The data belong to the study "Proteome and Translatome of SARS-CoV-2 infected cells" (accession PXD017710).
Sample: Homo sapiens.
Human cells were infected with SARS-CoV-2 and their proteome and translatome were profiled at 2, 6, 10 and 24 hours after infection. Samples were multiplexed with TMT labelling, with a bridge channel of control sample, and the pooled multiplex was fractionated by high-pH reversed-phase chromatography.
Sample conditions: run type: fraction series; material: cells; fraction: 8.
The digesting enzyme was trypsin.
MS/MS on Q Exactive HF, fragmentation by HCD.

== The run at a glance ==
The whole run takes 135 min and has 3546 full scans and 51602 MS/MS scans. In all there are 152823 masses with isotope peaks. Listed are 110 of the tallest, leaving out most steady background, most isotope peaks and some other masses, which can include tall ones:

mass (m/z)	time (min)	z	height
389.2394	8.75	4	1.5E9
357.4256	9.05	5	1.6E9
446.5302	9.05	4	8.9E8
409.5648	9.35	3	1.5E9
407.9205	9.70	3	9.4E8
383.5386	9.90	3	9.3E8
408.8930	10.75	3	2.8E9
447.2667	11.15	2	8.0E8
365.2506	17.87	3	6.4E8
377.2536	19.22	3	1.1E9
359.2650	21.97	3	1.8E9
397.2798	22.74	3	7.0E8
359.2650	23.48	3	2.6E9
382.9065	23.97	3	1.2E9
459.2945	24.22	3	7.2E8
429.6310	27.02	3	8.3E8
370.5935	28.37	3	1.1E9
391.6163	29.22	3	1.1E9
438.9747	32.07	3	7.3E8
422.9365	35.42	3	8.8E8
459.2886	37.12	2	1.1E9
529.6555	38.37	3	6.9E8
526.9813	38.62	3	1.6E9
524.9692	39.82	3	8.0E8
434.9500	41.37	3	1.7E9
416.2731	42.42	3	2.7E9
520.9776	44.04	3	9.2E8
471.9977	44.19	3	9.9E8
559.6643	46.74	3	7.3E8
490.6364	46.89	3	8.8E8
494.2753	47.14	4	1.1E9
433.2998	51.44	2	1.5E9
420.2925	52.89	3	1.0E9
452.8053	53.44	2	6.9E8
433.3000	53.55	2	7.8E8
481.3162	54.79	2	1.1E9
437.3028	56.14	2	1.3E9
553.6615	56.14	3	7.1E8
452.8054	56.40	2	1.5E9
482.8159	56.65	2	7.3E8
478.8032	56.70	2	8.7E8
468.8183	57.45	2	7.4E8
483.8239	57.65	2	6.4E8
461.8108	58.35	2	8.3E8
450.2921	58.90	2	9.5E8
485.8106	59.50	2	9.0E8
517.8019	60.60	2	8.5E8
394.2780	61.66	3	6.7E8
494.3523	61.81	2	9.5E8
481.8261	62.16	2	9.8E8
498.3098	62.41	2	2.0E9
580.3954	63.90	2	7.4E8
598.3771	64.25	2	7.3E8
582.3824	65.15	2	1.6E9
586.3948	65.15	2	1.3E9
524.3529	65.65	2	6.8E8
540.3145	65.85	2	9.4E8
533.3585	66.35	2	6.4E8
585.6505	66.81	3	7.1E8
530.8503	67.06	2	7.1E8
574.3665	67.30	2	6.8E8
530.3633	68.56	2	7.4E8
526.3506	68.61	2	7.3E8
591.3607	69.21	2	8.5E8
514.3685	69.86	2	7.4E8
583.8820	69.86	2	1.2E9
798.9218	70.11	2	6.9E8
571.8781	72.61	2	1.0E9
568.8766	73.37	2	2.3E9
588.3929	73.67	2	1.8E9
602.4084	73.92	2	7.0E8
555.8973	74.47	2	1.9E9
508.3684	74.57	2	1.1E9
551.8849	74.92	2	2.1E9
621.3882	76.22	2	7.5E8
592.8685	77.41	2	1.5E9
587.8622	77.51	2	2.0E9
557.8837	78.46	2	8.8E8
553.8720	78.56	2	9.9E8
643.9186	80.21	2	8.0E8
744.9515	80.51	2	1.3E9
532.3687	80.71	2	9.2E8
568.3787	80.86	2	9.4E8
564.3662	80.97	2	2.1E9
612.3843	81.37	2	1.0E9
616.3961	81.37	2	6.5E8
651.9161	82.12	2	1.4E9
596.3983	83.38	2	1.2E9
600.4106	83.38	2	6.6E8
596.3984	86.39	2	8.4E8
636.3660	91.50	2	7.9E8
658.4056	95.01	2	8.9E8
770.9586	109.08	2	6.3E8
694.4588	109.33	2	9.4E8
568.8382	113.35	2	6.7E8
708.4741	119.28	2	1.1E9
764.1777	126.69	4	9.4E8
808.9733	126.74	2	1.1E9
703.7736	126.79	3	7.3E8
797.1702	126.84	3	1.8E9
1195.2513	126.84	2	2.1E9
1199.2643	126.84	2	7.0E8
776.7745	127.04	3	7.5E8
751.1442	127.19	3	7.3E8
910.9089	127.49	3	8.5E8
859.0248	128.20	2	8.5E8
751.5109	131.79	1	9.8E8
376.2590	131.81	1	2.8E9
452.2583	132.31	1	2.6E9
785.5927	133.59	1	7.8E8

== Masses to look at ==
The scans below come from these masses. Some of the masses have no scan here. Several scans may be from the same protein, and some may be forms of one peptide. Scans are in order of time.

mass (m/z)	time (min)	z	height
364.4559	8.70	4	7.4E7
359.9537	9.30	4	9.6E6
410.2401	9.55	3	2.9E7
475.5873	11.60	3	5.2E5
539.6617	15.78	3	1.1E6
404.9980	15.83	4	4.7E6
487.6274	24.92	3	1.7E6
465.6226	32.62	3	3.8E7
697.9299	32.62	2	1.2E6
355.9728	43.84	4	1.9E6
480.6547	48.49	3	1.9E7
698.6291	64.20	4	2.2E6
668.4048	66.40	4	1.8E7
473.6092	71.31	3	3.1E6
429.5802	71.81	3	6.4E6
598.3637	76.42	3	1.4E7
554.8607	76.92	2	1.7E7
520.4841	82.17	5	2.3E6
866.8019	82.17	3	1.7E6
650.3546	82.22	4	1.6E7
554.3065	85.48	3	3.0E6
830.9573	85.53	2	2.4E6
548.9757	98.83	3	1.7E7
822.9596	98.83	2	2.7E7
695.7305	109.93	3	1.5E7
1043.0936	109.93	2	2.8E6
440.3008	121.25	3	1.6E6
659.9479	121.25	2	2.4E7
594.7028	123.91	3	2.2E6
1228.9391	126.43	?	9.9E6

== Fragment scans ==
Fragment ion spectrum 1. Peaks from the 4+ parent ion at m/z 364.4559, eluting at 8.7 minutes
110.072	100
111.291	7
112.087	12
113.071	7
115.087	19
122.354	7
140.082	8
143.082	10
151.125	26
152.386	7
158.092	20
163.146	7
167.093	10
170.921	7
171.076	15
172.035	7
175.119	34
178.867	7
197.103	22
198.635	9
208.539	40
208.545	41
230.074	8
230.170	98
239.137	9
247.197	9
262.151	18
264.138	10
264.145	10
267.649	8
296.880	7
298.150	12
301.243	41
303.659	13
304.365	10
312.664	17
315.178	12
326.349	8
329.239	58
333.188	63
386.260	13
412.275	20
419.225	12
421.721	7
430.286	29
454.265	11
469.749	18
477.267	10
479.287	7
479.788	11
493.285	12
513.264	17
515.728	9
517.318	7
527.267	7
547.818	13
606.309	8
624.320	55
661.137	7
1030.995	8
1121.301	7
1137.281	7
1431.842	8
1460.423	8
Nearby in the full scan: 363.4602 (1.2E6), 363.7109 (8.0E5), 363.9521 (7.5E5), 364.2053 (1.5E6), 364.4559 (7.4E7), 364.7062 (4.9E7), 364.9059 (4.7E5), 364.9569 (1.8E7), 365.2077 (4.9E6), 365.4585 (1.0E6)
Peak annotations: y1+ +R at 175.119, y2+ +S at 262.151, y3+ +A at 333.188, y5+ +GH at 527.267, y5++ at 264.138, y6+ +P at 624.320, y6++ at 312.664, y8++ +GR at 419.225, y9++ +T at 469.749, y10++ +S at 513.264, b1+ +(+229.16)-V at 329.239, b2+ +T at 430.286, b3+ +S at 517.318, b8++ at 493.285, y1-NH3+ at 158.092, y3-H2O+ at 315.178, y6-H2O+ at 606.309, y6-H2O++ at 303.659, b2-H2O+ at 412.275, a1+ at 301.243, Imm-H at 110.072, Imm-R-NH3 at 112.087, whole tag at 230.170
Likeliest peptide: (+229.16)-VTSTGRPGHASR (99%)
Source protein: Aminoacylase-1 (ACY1, Q03154)

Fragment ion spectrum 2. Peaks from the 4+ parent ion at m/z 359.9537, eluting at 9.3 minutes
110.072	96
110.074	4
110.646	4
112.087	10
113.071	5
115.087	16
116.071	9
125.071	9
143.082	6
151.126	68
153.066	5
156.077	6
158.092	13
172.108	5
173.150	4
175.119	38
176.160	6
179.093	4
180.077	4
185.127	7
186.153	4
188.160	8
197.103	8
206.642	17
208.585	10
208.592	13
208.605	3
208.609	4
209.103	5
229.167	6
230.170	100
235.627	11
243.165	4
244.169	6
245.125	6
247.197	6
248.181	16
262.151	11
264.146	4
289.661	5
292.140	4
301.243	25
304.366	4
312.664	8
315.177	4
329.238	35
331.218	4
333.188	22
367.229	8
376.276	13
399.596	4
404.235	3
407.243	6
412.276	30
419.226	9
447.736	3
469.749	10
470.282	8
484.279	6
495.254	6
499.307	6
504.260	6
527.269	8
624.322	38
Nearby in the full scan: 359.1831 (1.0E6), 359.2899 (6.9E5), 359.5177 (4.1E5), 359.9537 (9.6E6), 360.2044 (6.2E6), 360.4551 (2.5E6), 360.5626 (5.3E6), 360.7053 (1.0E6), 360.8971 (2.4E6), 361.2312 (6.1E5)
Peak annotations: y1+ +R at 175.119, y2+ +S at 262.151, y3+ +A at 333.188, y4++ +H at 235.627, y5+ +G at 527.269, y6+ +P at 624.322, y6++ at 312.664, y8++ +GR at 419.226, y9++ +T at 469.749, b1+ +(+229.16)-V at 329.238, b2+ +T(-18.01) at 412.276, b3+ +S at 499.307, b6++ +TGR at 407.243, b8++ +PG at 484.279, y1-NH3+ at 158.092, y2-NH3+ at 245.125, y3-H2O+ at 315.177, y10-H2O++ at 504.260, a1+ at 301.243, internal HA at 209.103, internal PGH at 292.140, Imm-H at 110.072, Imm-R-NH3 at 112.087, whole tag at 230.170
Likeliest peptide: (+229.16)-VT(-18.01)STGRPGHASR (45%) or (+229.16)-VTS(-18.01)TGRPGHASR (40%) or something unlisted (15%)
Source protein: Aminoacylase-1 (ACY1, Q03154)

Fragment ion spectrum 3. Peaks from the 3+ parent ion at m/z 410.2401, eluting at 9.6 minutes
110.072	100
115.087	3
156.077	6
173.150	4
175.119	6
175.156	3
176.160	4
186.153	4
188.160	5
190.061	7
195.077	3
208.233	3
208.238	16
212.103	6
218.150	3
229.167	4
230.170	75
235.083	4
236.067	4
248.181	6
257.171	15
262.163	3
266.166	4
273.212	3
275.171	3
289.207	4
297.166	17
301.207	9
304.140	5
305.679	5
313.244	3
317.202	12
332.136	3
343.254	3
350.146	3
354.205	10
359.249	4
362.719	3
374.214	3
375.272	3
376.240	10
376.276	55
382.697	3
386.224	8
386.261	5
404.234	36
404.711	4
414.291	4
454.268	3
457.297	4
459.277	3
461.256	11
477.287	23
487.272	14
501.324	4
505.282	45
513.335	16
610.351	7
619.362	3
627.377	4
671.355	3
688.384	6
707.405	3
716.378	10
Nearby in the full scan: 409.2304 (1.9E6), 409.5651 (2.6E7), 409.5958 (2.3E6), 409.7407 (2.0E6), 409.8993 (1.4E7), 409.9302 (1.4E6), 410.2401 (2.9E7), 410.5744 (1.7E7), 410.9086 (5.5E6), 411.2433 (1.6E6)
Peak annotations: y1+ +K(+229.16) at 376.276, y2+ +H at 513.335, y2++ at 257.171, y3+ +N at 627.377, y4++ +P at 362.719, b1+ +(+229.16)-S at 317.202, b2+ +S at 404.234, b3+ +T at 505.282, b5+ +PN at 716.378, y1-NH3+ at 359.249, y3-NH3+ at 610.351, y3-NH3++ at 305.679, y4-NH3+ at 707.405, y4-NH3++ at 354.205, b2-H2O+ at 386.224, b3-H2O+ at 487.272, a1+ at 289.207, a2+ at 376.240, a3+ at 477.287, a5+ at 688.384, internal PN at 212.103, Imm-H at 110.072, whole tag at 230.170
Likeliest peptide: (+229.16)-SSTPNHK(+229.16) (99%)
Source protein: DNA topoisomerase 2-alpha (TOP2A, P11388)

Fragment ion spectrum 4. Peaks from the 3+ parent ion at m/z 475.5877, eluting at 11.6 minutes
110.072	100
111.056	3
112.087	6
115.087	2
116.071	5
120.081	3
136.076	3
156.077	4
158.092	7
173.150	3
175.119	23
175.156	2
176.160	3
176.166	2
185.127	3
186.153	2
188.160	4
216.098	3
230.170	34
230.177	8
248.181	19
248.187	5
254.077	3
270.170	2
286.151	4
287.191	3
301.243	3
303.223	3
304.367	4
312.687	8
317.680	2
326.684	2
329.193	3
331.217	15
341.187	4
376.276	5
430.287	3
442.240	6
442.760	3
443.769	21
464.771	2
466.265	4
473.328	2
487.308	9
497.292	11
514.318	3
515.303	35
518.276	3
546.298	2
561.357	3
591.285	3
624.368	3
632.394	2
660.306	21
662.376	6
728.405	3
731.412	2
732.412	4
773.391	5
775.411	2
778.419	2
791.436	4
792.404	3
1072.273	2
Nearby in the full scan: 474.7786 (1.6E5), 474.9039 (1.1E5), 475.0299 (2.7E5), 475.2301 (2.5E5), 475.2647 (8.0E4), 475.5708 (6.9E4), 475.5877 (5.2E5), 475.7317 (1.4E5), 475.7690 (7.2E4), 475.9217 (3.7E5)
Peak annotations: y1+ +R at 175.119, y5+ at 591.285, y6+ +S(-18.01) at 660.306, y7+ +L at 773.391, b1+ +(+229.16)-T at 331.217, b3+ +PS at 515.303, b4++ +H at 326.684, b8++ at 518.276, y1-NH3+ at 158.092, y2-NH3+ at 286.151, b3-H2O+ at 497.292, b4-H2O++ at 317.680, a1+ at 303.223, a3+ at 487.308, internal SQ at 216.098, Imm-H at 110.072, Imm-R-NH3 at 112.087, whole tag at 230.170
Likeliest peptide: (+229.16)-TPSHLS(-18.01)SNSQR (85%) or something unlisted (15%)
Source protein: Centromere protein F (CENPF, P49454)

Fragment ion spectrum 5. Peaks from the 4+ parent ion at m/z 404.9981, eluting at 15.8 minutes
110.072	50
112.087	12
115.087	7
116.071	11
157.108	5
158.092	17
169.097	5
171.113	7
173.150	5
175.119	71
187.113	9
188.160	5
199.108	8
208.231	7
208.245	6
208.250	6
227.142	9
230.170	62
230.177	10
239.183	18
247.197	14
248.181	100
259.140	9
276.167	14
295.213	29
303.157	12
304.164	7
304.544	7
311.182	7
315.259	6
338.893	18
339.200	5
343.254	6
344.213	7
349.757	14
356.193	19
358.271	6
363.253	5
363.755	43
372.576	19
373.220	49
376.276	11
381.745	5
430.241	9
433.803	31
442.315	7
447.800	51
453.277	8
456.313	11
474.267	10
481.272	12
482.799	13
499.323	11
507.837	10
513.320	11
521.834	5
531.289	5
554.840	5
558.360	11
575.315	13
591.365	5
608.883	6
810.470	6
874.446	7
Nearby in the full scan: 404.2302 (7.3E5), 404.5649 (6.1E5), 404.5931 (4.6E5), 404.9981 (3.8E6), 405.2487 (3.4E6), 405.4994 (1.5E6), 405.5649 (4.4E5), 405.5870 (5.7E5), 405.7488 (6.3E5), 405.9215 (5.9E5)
Peak annotations: y1+ +R at 175.119, y2+ +T at 276.167, y3+ +P at 373.220, y3++ at 187.113, y4+ +T at 474.267, y5+ +T at 575.315, y8+ +PAM at 874.446, b4++ at 456.313, b4+++ at 304.544, b5++ +M at 521.834, y1-H2O+ at 157.108, y1-NH3+ at 158.092, y2-NH3+ at 259.140, y3-NH3+ at 356.193, b2-NH3++ at 363.755, b4-NH3++ at 447.800, b5-NH3++ at 513.320, Imm-R-NH3 at 112.087, whole tag at 230.170
Likeliest peptide: (+229.16)-RK(+229.16)PAMTTPTR (99%)
Source protein: Protein SCAF11 (SCAF11, Q99590)

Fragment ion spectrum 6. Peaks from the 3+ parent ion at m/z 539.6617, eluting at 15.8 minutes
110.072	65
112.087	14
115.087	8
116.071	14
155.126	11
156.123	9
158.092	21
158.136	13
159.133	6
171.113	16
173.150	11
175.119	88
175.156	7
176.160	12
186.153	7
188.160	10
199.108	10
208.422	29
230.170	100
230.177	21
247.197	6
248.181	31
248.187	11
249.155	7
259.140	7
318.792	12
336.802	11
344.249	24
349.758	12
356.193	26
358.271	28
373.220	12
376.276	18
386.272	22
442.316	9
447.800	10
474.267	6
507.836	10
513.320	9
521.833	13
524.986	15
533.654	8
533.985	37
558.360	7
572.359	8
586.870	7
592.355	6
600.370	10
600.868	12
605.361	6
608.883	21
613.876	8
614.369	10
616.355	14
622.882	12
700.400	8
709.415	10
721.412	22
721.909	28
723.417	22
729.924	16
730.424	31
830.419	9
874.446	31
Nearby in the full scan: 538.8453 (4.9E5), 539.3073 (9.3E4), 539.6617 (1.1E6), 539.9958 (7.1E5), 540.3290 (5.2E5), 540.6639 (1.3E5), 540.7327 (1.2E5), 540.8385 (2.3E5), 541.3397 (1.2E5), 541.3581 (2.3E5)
The same neutral mass as scan 5, in a different charge state and at about the same time. Shared peaks include scan 5's b5++, y1+, y3+, y4+ and y8+.
Peak annotations: y1+ +R at 175.119, y3+ +PT at 373.220, y4+ +T at 474.267, y8+ at 874.446, y9++ +K(+229.16) at 616.355, b1+ +(+229.16)-R at 386.272, b5++ at 521.833, b6++ +T at 572.359, b7++ +T at 622.882, y1-NH3+ at 158.092, y2-NH3+ at 259.140, y3-NH3+ at 356.193, b4-NH3++ at 447.800, b5-NH3++ at 513.320, b7-H2O++ at 613.876, b7-NH3++ at 614.369, p-H2O+++ at 533.654, p-NH3+++ at 533.985, Imm-R-NH3 at 112.087, whole tag at 230.170
Likeliest peptide: (+229.16)-RK(+229.16)PAMTTPTR (99%)
Source protein: Protein SCAF11 (SCAF11, Q99590)

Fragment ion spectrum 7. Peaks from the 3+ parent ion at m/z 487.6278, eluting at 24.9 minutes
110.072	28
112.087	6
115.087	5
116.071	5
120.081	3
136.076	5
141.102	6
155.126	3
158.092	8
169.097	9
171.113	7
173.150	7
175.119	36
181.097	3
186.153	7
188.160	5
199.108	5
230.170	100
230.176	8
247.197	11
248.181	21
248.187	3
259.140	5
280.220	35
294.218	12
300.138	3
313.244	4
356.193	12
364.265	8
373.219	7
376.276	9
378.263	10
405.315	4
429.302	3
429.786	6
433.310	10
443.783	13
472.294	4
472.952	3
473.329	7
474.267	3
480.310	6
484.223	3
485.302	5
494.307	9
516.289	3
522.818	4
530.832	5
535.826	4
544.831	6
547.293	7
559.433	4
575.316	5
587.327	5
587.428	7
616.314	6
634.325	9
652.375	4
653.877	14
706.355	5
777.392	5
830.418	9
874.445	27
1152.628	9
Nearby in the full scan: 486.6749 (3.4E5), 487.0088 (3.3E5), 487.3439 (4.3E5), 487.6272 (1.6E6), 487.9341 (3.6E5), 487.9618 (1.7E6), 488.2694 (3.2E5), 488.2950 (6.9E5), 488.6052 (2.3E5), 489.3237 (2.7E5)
Compared with scan 6, this peptide measures about 156.10 Da lighter. Shared peaks include that scan's y1+, y3+, y4+ and y8+. Shifted by that mass, divided by the ion's charge: that scan's b5++ to 443.783 (b4++ here), b6++ to 494.307 (b5++ here), b7++ to 544.831 (b6++ here).
Peak annotations: y1+ +R at 175.119, y3+ +PT at 373.219, y4+ +T at 474.267, y5+ +T at 575.316, y6+ +M at 706.355, y7+ +A at 777.392, y8+ +P at 874.445, b1+ +(+229.16)-K(+229.16) at 587.428, b1++ at 294.218, b3++ +PA at 378.263, b4++ +M at 443.783, b5++ +T at 494.307, b6++ +T at 544.831, y1-NH3+ at 158.092, y2-NH3+ at 259.140, y3-NH3+ at 356.193, b5-H2O++ at 485.302, b6-H2O++ at 535.826, a1+ at 559.433, internal PAM at 300.138, Imm-R-NH3 at 112.087, whole tag at 230.170
Likeliest peptide: (+229.16)-K(+229.16)PAMTTPTR (99%)
Source protein: Protein SCAF11 (SCAF11, Q99590)

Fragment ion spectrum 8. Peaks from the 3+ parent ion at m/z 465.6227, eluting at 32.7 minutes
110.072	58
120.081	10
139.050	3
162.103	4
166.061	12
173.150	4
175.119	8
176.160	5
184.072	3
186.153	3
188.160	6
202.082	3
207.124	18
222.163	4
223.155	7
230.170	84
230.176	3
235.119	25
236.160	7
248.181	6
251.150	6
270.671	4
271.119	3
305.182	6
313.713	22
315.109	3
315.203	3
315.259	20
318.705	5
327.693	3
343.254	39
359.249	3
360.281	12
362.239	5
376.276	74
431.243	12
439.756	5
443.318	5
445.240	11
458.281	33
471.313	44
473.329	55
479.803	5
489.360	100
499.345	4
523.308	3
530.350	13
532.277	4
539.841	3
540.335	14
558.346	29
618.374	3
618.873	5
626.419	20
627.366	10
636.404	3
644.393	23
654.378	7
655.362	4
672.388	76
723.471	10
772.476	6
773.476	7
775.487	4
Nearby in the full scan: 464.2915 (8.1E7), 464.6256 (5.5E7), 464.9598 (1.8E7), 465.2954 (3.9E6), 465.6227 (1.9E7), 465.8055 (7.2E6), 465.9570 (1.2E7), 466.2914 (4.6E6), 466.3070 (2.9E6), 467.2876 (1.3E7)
Peak annotations: y1+ +K(+229.16) at 376.276, y2+ +L at 489.360, y3+ +H at 626.419, y3++ at 313.713, y4+ +P at 723.471, y4++ at 362.239, b1+ +(+229.16)-L at 343.254, b2+ +Q at 471.313, b3+ +S at 558.346, b4+ +N at 672.388, y1-NH3+ at 359.249, b3-H2O+ at 540.335, b4-H2O+ at 654.378, b4-NH3+ at 655.362, b6-NH3++ at 445.240, a1+ at 315.259, a2+ at 443.318, a3+ at 530.350, a4+ at 644.393, internal SN-H2O at 184.072, internal SN at 202.082, internal PH-CO at 207.124, internal HL-CO at 223.155, internal PH at 235.119, internal HL at 251.150, Imm-H at 110.072, whole tag at 230.170
Likeliest peptide: (+229.16)-LQSNPHLK(+229.16) (99%)
Source protein: Aminoacylase-1 (ACY1, Q03154)

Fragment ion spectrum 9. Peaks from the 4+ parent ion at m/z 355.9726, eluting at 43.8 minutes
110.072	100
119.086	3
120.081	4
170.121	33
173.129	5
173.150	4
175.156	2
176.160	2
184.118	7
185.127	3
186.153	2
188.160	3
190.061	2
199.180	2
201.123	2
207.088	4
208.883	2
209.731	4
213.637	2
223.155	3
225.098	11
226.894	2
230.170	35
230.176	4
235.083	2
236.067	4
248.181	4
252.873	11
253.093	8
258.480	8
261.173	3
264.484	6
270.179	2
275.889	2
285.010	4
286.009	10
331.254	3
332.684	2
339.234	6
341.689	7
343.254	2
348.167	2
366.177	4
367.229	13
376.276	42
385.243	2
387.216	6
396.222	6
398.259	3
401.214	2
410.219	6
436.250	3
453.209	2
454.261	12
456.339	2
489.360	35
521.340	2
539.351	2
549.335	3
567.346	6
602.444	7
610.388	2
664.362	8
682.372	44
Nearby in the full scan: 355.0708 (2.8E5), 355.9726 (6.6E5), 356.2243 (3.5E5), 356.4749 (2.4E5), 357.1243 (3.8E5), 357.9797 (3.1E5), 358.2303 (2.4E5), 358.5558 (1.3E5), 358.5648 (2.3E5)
Peak annotations: y1+ +K(+229.16) at 376.276, y2+ +L at 489.360, y3+ +L at 602.444, b1+ +(+229.16)-H at 367.229, b1++ at 184.118, b2+ +S at 454.261, b3+ +L at 567.346, b4+ +D at 682.372, b4++ at 341.689, b5++ +H at 410.219, b2-H2O+ at 436.250, b3-H2O+ at 549.335, b4-H2O+ at 664.362, b4-H2O++ at 332.684, b5-H2O++ at 401.214, a1+ at 339.234, a3+ at 539.351, internal SL-CO at 173.129, internal SL at 201.123, internal DH-CO at 225.098, internal DH at 253.093, internal LDH at 366.177, internal SLDH at 453.209, Imm-H at 110.072, whole tag at 230.170
Likeliest peptide: (+229.16)-HSLDHLLK(+229.16) (99%)
Source protein: Exosome complex component 10 (EXOSC10, Q01780)

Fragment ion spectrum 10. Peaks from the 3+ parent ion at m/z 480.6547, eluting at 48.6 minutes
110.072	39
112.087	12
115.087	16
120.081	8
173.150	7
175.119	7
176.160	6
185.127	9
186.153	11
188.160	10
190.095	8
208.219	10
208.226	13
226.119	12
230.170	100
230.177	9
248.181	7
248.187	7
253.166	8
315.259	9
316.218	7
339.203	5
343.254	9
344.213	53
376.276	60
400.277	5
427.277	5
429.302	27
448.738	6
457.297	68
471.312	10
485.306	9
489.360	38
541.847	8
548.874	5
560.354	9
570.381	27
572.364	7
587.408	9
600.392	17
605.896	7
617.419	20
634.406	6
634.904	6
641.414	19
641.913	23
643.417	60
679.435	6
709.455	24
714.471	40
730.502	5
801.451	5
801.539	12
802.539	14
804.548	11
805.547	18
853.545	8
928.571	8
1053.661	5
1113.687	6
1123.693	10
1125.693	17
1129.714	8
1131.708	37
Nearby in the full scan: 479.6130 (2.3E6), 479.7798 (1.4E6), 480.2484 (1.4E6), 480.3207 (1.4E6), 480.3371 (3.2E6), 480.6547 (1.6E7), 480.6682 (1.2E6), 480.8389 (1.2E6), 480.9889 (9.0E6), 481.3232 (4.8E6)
Peak annotations: y1+ +K(+229.16) at 376.276, y2+ +L at 489.360, y3+ +Q at 617.419, y4+ +P at 714.471, y7++ +IIR at 548.874, b1+ +(+229.16)-N at 344.213, b2+ +I at 457.297, b3+ +I at 570.381, y3-NH3+ at 600.392, y5-NH3+ at 853.545, y5-NH3++ at 427.277, b4-NH3+ at 709.455, a1+ at 316.218, a2+ at 429.302, internal PQL at 339.203, Imm-R-NH3 at 112.087, whole tag at 230.170
Likeliest peptide: (+229.16)-NIIRPQLK(+229.16) (99%)
Source protein: Exosome complex component 10 (EXOSC10, Q01780)

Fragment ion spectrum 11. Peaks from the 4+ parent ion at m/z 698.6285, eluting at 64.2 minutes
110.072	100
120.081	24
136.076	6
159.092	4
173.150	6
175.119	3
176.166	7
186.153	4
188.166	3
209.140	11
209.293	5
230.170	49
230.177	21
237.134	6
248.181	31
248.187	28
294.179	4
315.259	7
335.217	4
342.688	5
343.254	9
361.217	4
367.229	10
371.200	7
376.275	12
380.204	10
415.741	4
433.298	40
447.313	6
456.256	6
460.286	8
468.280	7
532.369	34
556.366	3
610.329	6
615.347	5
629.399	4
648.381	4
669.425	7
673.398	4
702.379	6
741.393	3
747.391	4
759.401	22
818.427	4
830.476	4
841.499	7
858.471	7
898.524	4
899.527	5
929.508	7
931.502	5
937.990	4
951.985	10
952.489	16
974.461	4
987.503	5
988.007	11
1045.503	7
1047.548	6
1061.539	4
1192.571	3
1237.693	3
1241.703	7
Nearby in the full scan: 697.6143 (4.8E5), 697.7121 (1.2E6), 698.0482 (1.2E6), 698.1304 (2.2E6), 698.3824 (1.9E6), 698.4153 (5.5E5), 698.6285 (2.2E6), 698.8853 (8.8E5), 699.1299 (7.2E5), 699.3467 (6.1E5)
Peak annotations: -
Likeliest peptide: not identified

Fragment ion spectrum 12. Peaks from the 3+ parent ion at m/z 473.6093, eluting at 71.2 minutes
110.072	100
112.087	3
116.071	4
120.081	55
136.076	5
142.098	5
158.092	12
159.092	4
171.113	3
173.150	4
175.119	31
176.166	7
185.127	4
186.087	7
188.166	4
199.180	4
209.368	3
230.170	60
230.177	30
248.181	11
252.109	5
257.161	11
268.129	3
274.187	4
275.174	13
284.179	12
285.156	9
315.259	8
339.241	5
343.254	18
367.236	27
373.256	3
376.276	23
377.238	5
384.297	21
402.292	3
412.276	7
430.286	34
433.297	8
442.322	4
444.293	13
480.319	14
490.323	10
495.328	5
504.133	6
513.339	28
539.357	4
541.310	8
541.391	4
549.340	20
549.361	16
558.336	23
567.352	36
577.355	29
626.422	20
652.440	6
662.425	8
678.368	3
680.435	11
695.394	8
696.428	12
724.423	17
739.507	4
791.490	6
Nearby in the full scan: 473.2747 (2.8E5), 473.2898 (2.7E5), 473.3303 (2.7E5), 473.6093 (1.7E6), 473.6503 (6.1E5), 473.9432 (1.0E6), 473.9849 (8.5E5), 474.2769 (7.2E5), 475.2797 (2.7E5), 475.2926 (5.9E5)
Peak annotations: y1+ +R at 175.119, y2+ +V at 274.187, y3+ +V at 373.256, y4+ +A at 444.293, y5+ +N at 558.336, y6+ +H at 695.394, b1+ +(+229.16)-I at 343.254, b2+ +S at 430.286, b3+ +F at 577.355, b4+ +F at 724.423, y1-NH3+ at 158.092, y2-NH3+ at 257.161, y5-NH3+ at 541.310, y6-NH3+ at 678.368, b2-H2O+ at 412.276, a1+ at 315.259, a2+ at 402.292, a3+ at 549.361, a4+ at 696.428, internal AV at 171.113, internal NA at 186.087, internal HN at 252.109, internal NAV at 285.156, Imm-H at 110.072, Imm-R-NH3 at 112.087, Imm-F at 120.081, whole tag at 230.170
Likeliest peptide: (+229.16)-ISFFHNAVVR (99%)
Source protein: DnaJ homolog subfamily C member 16 (DNAJC16, Q9Y2G8)

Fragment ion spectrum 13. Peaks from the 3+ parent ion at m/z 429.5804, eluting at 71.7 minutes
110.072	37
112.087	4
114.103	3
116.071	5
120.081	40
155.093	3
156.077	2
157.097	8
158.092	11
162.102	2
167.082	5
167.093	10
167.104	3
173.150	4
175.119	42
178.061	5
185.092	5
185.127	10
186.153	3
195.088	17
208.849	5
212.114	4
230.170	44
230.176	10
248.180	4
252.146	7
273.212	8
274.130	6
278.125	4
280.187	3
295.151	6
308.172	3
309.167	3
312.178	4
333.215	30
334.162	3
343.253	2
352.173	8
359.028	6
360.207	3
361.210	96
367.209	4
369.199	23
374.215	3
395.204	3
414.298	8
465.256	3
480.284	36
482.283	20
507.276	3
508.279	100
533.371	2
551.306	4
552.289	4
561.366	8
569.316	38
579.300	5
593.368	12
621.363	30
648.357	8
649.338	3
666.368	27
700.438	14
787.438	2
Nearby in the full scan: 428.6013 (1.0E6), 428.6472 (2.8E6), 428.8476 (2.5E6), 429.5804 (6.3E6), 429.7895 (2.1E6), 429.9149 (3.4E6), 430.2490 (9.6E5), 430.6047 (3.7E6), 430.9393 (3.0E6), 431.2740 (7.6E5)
Peak annotations: y1+ +R at 175.119, y2+ +H at 312.178, y3+ +G at 369.199, y4+ +L at 482.283, y5+ +S at 569.316, y6+ +P at 666.368, b1+ +(+229.16)-M at 361.210, b2+ +F at 508.279, b3+ +L at 621.363, y1-NH3+ at 158.092, y2-NH3+ at 295.151, y3-NH3+ at 352.173, y4-NH3+ at 465.256, y5-H2O+ at 551.306, y5-NH3+ at 552.289, y6-H2O+ at 648.357, y6-NH3+ at 649.338, b5-H2O+ at 787.438, a1+ at 333.215, a2+ at 480.284, a3+ at 593.368, internal PS-CO at 157.097, internal PS-H2O at 167.082, internal GH-CO at 167.093, internal PS at 185.092, internal GH at 195.088, internal LGH at 308.172, internal SLGH at 395.204, Imm-H at 110.072, Imm-R-NH3 at 112.087, Imm-F at 120.081, whole tag at 230.170
Likeliest peptide: (+229.16)-MFLPSLGHR (99%)
Source protein: Exosome complex component 10 (EXOSC10, Q01780)

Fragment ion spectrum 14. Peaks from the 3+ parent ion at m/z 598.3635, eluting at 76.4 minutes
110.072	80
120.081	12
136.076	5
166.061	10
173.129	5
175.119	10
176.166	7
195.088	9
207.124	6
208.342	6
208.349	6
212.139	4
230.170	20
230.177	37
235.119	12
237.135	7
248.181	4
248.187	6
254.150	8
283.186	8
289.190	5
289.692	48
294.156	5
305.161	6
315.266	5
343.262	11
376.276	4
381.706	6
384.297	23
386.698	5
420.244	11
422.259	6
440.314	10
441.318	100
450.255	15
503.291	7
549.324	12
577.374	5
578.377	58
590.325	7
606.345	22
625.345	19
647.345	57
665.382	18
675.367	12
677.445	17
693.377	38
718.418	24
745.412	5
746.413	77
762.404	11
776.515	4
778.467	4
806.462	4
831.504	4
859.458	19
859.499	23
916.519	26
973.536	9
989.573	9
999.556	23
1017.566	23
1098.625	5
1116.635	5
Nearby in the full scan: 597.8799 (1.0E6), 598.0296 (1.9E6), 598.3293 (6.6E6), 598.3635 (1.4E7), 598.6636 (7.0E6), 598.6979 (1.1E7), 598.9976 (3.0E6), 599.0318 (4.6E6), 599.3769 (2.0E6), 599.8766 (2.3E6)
Peak annotations: y1+ +K(+229.16) at 376.276, y4+ +SLT at 677.445, y5+ +V at 776.515, b6+ at 746.413, b7+ +L at 859.499, b8+ +G at 916.519, b9+ +T at 1017.566, b10+ +V at 1116.635, b9-H2O+ at 999.556, b10-H2O+ at 1098.625, a6+ at 718.418, a7+ at 831.504, a9+ at 989.573, Imm-Y at 136.076, whole tag at 230.170
Likeliest peptide: LIELNYLGTVSLTK(+229.16) (40%) or something unlisted (60%)
Source protein: Dehydrogenase/reductase SDR family member 7 (DHRS7, Q9Y394), if the peptide is right

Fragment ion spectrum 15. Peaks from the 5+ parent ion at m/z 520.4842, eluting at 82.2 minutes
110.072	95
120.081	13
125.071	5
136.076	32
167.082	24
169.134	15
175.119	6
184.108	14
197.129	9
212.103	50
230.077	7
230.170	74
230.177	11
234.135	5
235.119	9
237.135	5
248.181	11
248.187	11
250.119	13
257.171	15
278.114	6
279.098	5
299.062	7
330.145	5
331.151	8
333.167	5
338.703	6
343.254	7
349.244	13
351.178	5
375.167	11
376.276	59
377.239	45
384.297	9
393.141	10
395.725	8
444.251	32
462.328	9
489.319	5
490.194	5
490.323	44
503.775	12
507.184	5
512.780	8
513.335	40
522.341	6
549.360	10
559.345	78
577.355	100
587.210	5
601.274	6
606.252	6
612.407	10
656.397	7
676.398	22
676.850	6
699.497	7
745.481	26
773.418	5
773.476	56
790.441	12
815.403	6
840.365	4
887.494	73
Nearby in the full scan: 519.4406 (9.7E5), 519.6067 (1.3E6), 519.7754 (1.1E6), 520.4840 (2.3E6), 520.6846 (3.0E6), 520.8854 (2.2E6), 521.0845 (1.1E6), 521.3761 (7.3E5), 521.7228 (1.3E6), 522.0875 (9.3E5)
Peak annotations: y1+ +K(+229.16) at 376.276, y2+ +H at 513.335, y2++ at 257.171, y3+ +Y at 676.398, y3++ at 338.703, y4+ +N at 790.441, y4++ at 395.725, y5+ +P at 887.494, y5++ at 444.251, y6++ +H at 512.780, y9++ +DNV at 676.850, y11++ +NY at 815.403, b1+ +(+229.16)-F at 377.239, b2+ +L at 490.323, b3+ +S at 577.355, b5+ +PV at 773.476, y4-NH3+ at 773.418, b3-H2O+ at 559.345, b4-H2O+ at 656.397, a1+ at 349.244, a2+ at 462.328, a3+ at 549.360, a5+ at 745.481, internal PV-CO at 169.134, internal PN-CO at 184.108, internal PV at 197.129, internal PN at 212.103, internal DN at 230.077, internal HP at 235.119, internal VH at 237.135, internal NY-CO at 250.119, internal NY at 278.114, internal YD at 279.098, internal NVH at 351.178, internal PNY at 375.167, internal NYD at 393.141, internal PNYD at 490.194, internal NYDN at 507.184, Imm-H at 110.072, Imm-F at 120.081, Imm-Y at 136.076, whole tag at 230.170
Likeliest peptide: (+229.16)-FLSPVVPNYDNVHPNYHK(+229.16) (99%)
Source protein: Eukaryotic translation initiation factor 3 subunit L (EIF3L, Q9Y262)

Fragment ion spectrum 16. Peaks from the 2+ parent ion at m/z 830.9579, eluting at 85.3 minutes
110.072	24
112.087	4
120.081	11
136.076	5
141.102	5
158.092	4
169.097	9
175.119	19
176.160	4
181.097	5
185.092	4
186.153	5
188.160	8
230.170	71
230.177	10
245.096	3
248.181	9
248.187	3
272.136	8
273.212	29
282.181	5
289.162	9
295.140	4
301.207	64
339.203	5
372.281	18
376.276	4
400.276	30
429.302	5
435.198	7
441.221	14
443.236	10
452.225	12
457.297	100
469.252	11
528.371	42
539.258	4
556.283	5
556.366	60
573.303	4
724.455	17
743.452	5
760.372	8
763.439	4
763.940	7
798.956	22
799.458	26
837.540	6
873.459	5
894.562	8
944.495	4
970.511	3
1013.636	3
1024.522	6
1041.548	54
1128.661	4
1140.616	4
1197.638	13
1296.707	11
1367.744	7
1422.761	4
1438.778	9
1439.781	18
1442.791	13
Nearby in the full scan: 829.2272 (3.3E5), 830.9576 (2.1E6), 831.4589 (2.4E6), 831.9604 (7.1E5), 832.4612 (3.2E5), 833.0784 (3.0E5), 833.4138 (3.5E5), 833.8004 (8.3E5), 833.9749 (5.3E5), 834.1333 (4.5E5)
Peak annotations: y1+ +R at 175.119, y2+ +N at 289.162, b1+ +(+229.16)-A at 301.207, b2+ +V at 400.276, b3+ +G at 457.297, b4+ +V at 556.366, b6+ +PA at 724.455, b7+ +L at 837.540, b8+ +G at 894.562, b10+ +FS at 1128.661, y1-NH3+ at 158.092, y2-NH3+ at 272.136, y4-CH4SO+ at 469.252, y5-CH4SO+ at 556.283, y7-CH4SO+ at 760.372, y8-CH4SO+ at 873.459, y9-CH4SO+ at 944.495, y10-CH4SO+ at 1041.548, y11-CH4SO+ at 1140.616, y12-CH4SO+ at 1197.638, y13-CH4SO+ at 1296.707, a1+ at 273.212, a2+ at 372.281, a3+ at 429.302, a4+ at 528.371, p-CH4SO++ at 798.956, internal PA-CO at 141.102, internal PA at 169.097, internal SP at 185.092, internal PM(+15.99) at 245.096, internal PAL at 282.181, internal PALG at 339.203, internal PALGFS at 573.303, Imm-R-NH3 at 112.087, Imm-F at 120.081, whole tag at 230.170, p-CH4SO++ 13C at 799.458
Likeliest peptide: (+229.16)-AVGVPALGFSPM(+15.99)NR (99%)
Source protein: Aminoacylase-1 (ACY1, Q03154)

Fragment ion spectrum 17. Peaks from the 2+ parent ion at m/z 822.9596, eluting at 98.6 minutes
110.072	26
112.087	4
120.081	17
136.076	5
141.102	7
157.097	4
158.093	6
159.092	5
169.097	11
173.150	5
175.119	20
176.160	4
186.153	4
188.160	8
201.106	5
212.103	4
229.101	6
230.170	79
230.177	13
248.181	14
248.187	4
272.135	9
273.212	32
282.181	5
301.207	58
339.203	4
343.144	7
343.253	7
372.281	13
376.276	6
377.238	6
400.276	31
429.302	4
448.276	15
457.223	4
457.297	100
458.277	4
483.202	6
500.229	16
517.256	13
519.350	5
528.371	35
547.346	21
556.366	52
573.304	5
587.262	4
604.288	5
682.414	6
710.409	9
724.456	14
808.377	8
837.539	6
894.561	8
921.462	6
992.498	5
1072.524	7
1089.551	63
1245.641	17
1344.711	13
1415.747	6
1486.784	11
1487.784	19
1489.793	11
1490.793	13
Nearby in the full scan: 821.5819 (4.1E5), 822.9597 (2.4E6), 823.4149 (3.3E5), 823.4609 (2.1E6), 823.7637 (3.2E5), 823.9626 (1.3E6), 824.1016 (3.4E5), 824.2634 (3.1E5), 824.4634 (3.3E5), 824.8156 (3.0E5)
Relative to scan 16, the neutral mass is about 16.00 Da lighter. The peaks in common include scan 16's b1+, b2+, b3+, b4+, b6+, b7+, b8+ and y1+.
Peak annotations: y1+ +R at 175.119, y4+ +PMN at 517.256, y5+ +S at 604.288, y7+ +GF at 808.377, y8+ +L at 921.462, y9+ +A at 992.498, y10+ +P at 1089.551, y12+ +GV at 1245.641, y13+ +V at 1344.711, b1+ +(+229.16)-A at 301.207, b2+ +V at 400.276, b3+ +G at 457.297, b4+ +V at 556.366, b6+ +PA at 724.456, b7+ +L at 837.539, b8+ +G at 894.561, y1-NH3+ at 158.093, y2-NH3+ at 272.135, y4-NH3+ at 500.229, y5-NH3+ at 587.262, y10-NH3+ at 1072.524, a1+ at 273.212, a2+ at 372.281, a3+ at 429.302, a4+ at 528.371, internal PA-CO at 141.102, internal VG at 157.097, internal PA at 169.097, internal PM-CO at 201.106, internal PM at 229.101, internal PAL at 282.181, internal PALG at 339.203, internal PMN at 343.144, internal PALGFS at 573.304, Imm-R-NH3 at 112.087, Imm-F at 120.081, whole tag at 230.170
Likeliest peptide: (+229.16)-AVGVPALGFSPMNR (99%)
Source protein: Aminoacylase-1 (ACY1, Q03154)

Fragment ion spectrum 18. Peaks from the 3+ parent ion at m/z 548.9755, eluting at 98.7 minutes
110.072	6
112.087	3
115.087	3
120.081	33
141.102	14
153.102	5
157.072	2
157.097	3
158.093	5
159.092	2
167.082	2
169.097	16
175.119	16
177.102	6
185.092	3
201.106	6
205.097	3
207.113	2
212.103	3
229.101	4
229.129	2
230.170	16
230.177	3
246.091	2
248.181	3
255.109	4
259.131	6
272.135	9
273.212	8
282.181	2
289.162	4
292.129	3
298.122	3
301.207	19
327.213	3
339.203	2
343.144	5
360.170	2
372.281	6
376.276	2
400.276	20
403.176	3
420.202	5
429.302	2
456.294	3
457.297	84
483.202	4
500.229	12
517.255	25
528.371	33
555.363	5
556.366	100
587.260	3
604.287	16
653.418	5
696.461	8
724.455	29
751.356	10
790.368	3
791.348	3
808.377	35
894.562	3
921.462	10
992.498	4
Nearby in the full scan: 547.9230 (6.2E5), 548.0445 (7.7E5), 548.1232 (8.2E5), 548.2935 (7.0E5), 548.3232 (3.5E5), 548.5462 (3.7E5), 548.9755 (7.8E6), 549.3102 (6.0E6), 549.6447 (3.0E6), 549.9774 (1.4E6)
Same neutral mass as scan 17, at another charge and at about the same time. Shared peaks include scan 17's b6+, b8+, y1+, y4+, y5+, y7+, y8+ and y9+.
Peak annotations: y1+ +R at 175.119, y2+ +N at 289.162, y3+ +M at 420.202, y4+ +P at 517.255, y4++ at 259.131, y5+ +S at 604.287, y6+ +F at 751.356, y7+ +G at 808.377, y8+ +L at 921.462, y9+ +A at 992.498, b1+ +(+229.16)-A at 301.207, b2+ +V at 400.276, b3+ +G at 457.297, b4+ +V at 556.366, b5+ +P at 653.418, b6+ +A at 724.455, b8+ +LG at 894.562, y1-NH3+ at 158.093, y2-NH3+ at 272.135, y3-NH3+ at 403.176, y4-NH3+ at 500.229, y5-NH3+ at 587.260, y7-H2O+ at 790.368, y7-NH3+ at 791.348, a1+ at 273.212, a2+ at 372.281, a3+ at 429.302, a4+ at 528.371, a6+ at 696.461, internal PA-CO at 141.102, internal VG at 157.097, internal SP-H2O at 167.082, internal PA at 169.097, internal GF-CO at 177.102, internal SP at 185.092, internal PM-CO at 201.106, internal GF at 205.097, internal PM at 229.101, internal MN at 246.091, internal PAL at 282.181, internal GFS at 292.129, internal PALG at 339.203, internal PMN at 343.144, Imm-R-NH3 at 112.087, Imm-F at 120.081, whole tag at 230.170
Likeliest peptide: (+229.16)-AVGVPALGFSPMNR (99%)
Source protein: Aminoacylase-1 (ACY1, Q03154)

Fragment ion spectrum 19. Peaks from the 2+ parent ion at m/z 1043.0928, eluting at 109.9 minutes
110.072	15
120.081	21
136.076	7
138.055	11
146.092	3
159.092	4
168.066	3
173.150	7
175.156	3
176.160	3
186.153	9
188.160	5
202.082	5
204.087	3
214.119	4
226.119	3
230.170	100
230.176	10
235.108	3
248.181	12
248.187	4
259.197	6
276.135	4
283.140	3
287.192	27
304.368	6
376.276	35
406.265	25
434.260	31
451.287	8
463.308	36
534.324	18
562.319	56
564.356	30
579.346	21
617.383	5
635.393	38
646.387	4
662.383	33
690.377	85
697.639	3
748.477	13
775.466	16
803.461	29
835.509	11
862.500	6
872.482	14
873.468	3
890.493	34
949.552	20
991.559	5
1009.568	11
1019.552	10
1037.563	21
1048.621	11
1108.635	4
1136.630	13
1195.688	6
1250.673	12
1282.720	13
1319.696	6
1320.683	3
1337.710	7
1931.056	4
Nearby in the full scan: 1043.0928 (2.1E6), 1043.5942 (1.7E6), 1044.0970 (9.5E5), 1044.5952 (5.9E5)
Peak annotations: y1+ +K(+229.16) at 376.276, y2+ +S at 463.308, y3+ +T at 564.356, y4+ +A at 635.393, y5+ +I at 748.477, y6+ +S at 835.509, y7+ +N at 949.552, y8+ +V at 1048.621, y9+ +F at 1195.688, y10+ +S at 1282.720, b1+ +(+229.16)-G at 287.192, b2+ +F at 434.260, b3+ +Q at 562.319, b4+ +Q at 690.377, b5+ +I at 803.461, b6+ +S at 890.493, b7+ +F at 1037.563, b8+ +V at 1136.630, b9+ +N at 1250.673, b10+ +S at 1337.710, y4-H2O+ at 617.383, b6-H2O+ at 872.482, b6-NH3+ at 873.468, b7-H2O+ at 1019.552, b10-H2O+ at 1319.696, b10-NH3+ at 1320.683, a1+ at 259.197, a2+ at 406.265, a3+ at 534.324, a4+ at 662.383, a5+ at 775.466, a6+ at 862.500, a7+ at 1009.568, a8+ at 1108.635, internal NS at 202.082, internal VN at 214.119, internal SF at 235.108, internal FQ at 276.135, Imm-F at 120.081, whole tag at 230.170
Likeliest peptide: (+229.16)-GFQQISFVNSIATSK(+229.16) (99%)
Source protein: DNA topoisomerase 2-alpha (TOP2A, P11388)

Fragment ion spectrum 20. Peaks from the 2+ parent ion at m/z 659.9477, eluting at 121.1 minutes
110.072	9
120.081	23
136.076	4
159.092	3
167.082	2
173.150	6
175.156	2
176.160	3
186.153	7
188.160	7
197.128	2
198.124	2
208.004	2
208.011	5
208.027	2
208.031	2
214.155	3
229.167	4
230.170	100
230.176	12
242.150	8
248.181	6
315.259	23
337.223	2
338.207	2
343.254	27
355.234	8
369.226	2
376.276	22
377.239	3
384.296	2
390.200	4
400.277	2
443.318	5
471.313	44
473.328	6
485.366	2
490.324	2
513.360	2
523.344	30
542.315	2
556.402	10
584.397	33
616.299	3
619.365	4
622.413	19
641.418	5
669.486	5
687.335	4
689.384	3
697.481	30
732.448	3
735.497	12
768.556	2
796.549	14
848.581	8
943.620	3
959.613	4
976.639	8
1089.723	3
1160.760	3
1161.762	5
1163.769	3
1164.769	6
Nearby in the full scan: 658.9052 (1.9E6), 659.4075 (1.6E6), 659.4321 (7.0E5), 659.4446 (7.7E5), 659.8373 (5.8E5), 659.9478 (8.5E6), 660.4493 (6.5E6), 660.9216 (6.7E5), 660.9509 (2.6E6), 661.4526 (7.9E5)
Peak annotations: y1+ +K(+229.16) at 376.276, y2+ +F at 523.344, y3+ +V at 622.413, y4+ +L at 735.497, y5+ +L at 848.581, y6+ +Q at 976.639, b1+ +(+229.16)-I at 343.254, b2+ +Q at 471.313, b3+ +L at 584.397, b4+ +L at 697.481, b5+ +V at 796.549, b6+ +F at 943.620, y6-NH3+ at 959.613, a1+ at 315.259, a2+ at 443.318, a3+ at 556.402, a4+ at 669.486, a5+ at 768.556, internal QL-CO at 214.155, internal QL at 242.150, internal QLL at 355.234, Imm-F at 120.081, whole tag at 230.170
Likeliest peptide: (+229.16)-IQLLVFK(+229.16) (99%)
Source protein: Eukaryotic translation initiation factor 3 subunit L (EIF3L, Q9Y262)

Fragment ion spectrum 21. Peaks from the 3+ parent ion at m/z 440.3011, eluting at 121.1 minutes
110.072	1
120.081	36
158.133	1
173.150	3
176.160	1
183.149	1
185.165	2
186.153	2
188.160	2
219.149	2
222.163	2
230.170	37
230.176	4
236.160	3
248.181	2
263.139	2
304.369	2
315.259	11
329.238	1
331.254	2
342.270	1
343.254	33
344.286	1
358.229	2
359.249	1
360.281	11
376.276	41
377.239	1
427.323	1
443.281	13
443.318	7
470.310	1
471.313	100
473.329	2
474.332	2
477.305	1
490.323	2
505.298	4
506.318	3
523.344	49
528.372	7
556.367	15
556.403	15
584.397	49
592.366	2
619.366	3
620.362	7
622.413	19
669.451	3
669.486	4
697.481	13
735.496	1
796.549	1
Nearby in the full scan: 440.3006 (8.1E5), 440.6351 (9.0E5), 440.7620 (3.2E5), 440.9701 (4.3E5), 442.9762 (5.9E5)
Same neutral mass as scan 20, at another charge and at about the same time. Recurring here: scan 20's b2+, b3+, b4+, b5+, y1+, y2+, y3+ and y4+.
Peak annotations: y1+ +K(+229.16) at 376.276, y2+ +F at 523.344, y3+ +V at 622.413, y4+ +L at 735.496, b1+ +(+229.16)-I at 343.254, b2+ +Q at 471.313, b3+ +L at 584.397, b4+ +L at 697.481, b5+ +V at 796.549, y1-NH3+ at 359.249, y2-NH3+ at 506.318, a1+ at 315.259, a2+ at 443.318, a3+ at 556.403, a4+ at 669.486, Imm-F at 120.081, whole tag at 230.170
Likeliest peptide: (+229.16)-IQLLVFK(+229.16) (99%)
Source protein: Eukaryotic translation initiation factor 3 subunit L (EIF3L, Q9Y262)

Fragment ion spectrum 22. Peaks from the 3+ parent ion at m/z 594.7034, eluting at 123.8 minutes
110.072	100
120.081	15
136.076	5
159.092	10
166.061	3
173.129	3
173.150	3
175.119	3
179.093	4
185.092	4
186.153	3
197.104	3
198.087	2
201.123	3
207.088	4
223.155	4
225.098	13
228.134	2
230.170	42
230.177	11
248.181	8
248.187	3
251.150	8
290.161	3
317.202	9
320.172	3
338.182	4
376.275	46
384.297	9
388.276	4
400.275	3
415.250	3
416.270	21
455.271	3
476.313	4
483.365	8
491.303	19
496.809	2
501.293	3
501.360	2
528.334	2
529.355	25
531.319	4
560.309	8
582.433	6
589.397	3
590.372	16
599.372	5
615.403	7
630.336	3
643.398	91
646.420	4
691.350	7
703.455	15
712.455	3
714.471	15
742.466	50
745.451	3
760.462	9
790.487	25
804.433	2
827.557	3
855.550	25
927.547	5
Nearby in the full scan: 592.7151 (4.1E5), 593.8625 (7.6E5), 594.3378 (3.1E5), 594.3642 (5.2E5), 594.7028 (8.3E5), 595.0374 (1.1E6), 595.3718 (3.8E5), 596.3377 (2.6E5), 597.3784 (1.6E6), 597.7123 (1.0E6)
Peak annotations: y1+ +K(+229.16) at 376.275, y2+ +D at 491.303, y3+ +V at 590.372, y4+ +L at 703.455, y5+ +S at 790.487, y6+ +H at 927.547, b1+ +(+229.16)-S at 317.202, b2+ +V at 416.270, b3+ +L at 529.355, b4+ +N at 643.398, b5+ +V at 742.466, b6+ +L at 855.550, b7++ +H at 496.809, y6-H2O++ at 455.271, b8-H2O++ at 531.319, a2+ at 388.276, a3+ at 501.360, a4+ at 615.403, a5+ at 714.471, a6+ at 827.557, internal SL-CO at 173.129, internal HS-CO at 197.104, internal SL at 201.123, internal HS-H2O at 207.088, internal LH-CO at 223.155, internal HS at 225.098, internal LN at 228.134, internal LH at 251.150, internal LHS-H2O at 320.172, internal LHS at 338.182, Imm-H at 110.072, whole tag at 230.170
Likeliest peptide: (+229.16)-SVLNVLHSLVDK(+229.16) (99%)
Source protein: Eukaryotic translation initiation factor 3 subunit L (EIF3L, Q9Y262)

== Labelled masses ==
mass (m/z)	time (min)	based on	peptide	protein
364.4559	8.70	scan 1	(+229.16)-VTSTGRPGHASR	ACY1
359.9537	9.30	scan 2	(+229.16)-VT(-18.01)STGRPGHASR (site uncertain)	ACY1
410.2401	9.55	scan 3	(+229.16)-SSTPNHK(+229.16)	TOP2A
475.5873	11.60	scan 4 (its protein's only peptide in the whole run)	(+229.16)-TPSHLS(-18.01)SNSQR	CENPF (rests on one peptide)
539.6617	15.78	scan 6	(+229.16)-RK(+229.16)PAMTTPTR	SCAF11
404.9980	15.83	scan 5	(+229.16)-RK(+229.16)PAMTTPTR	SCAF11
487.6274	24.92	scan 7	(+229.16)-K(+229.16)PAMTTPTR	SCAF11
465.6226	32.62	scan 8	(+229.16)-LQSNPHLK(+229.16)	ACY1
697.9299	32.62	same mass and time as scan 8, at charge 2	(+229.16)-LQSNPHLK(+229.16)	ACY1
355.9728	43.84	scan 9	(+229.16)-HSLDHLLK(+229.16)	EXOSC10
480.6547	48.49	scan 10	(+229.16)-NIIRPQLK(+229.16)	EXOSC10
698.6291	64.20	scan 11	no label	-
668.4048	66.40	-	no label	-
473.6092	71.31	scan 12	(+229.16)-ISFFHNAVVR	DNAJC16
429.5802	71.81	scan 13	(+229.16)-MFLPSLGHR	EXOSC10
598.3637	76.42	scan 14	LIELNYLGTVSLTK(+229.16) (only a guess)	DHRS7, if the peptide is right
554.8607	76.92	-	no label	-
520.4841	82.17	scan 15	(+229.16)-FLSPVVPNYDNVHPNYHK(+229.16)	EIF3L
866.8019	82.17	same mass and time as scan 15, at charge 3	(+229.16)-FLSPVVPNYDNVHPNYHK(+229.16)	EIF3L
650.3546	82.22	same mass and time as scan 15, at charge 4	(+229.16)-FLSPVVPNYDNVHPNYHK(+229.16)	EIF3L
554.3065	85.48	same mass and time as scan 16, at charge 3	(+229.16)-AVGVPALGFSPM(+15.99)NR	ACY1
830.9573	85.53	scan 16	(+229.16)-AVGVPALGFSPM(+15.99)NR	ACY1
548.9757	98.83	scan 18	(+229.16)-AVGVPALGFSPMNR	ACY1
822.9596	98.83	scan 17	(+229.16)-AVGVPALGFSPMNR	ACY1
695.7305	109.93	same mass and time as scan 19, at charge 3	(+229.16)-GFQQISFVNSIATSK(+229.16)	TOP2A
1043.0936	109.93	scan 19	(+229.16)-GFQQISFVNSIATSK(+229.16)	TOP2A
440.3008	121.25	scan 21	(+229.16)-IQLLVFK(+229.16)	EIF3L
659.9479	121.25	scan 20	(+229.16)-IQLLVFK(+229.16)	EIF3L
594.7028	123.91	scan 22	(+229.16)-SVLNVLHSLVDK(+229.16)	EIF3L
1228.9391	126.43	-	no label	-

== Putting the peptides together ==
- Scans 1, 2, 8, 16, 17 and 18: 3 peptides of Aminoacylase-1 (ACY1, Q03154). These scans cover residues 198-209, 237-244 and 354-367 of its 408 residues.
- Scans 3 and 19: 2 peptides of DNA topoisomerase 2-alpha (TOP2A, P11388). These scans cover residues 307-321 and 600-606 of its 1531 residues.
- Scans 5, 6 and 7: 2 peptides of Protein SCAF11 (SCAF11, Q99590). These scans cover residues 312-321 of its 1463 residues.
- Scans 9, 10 and 13: 3 peptides of Exosome complex component 10 (EXOSC10, Q01780). These scans cover residues 179-186, 401-408 and 694-702 of its 885 residues.
- Scans 15, 20, 21 and 22: 3 peptides of Eukaryotic translation initiation factor 3 subunit L (EIF3L, Q9Y262). These scans cover residues 226-237, 420-437 and 488-494 of its 564 residues.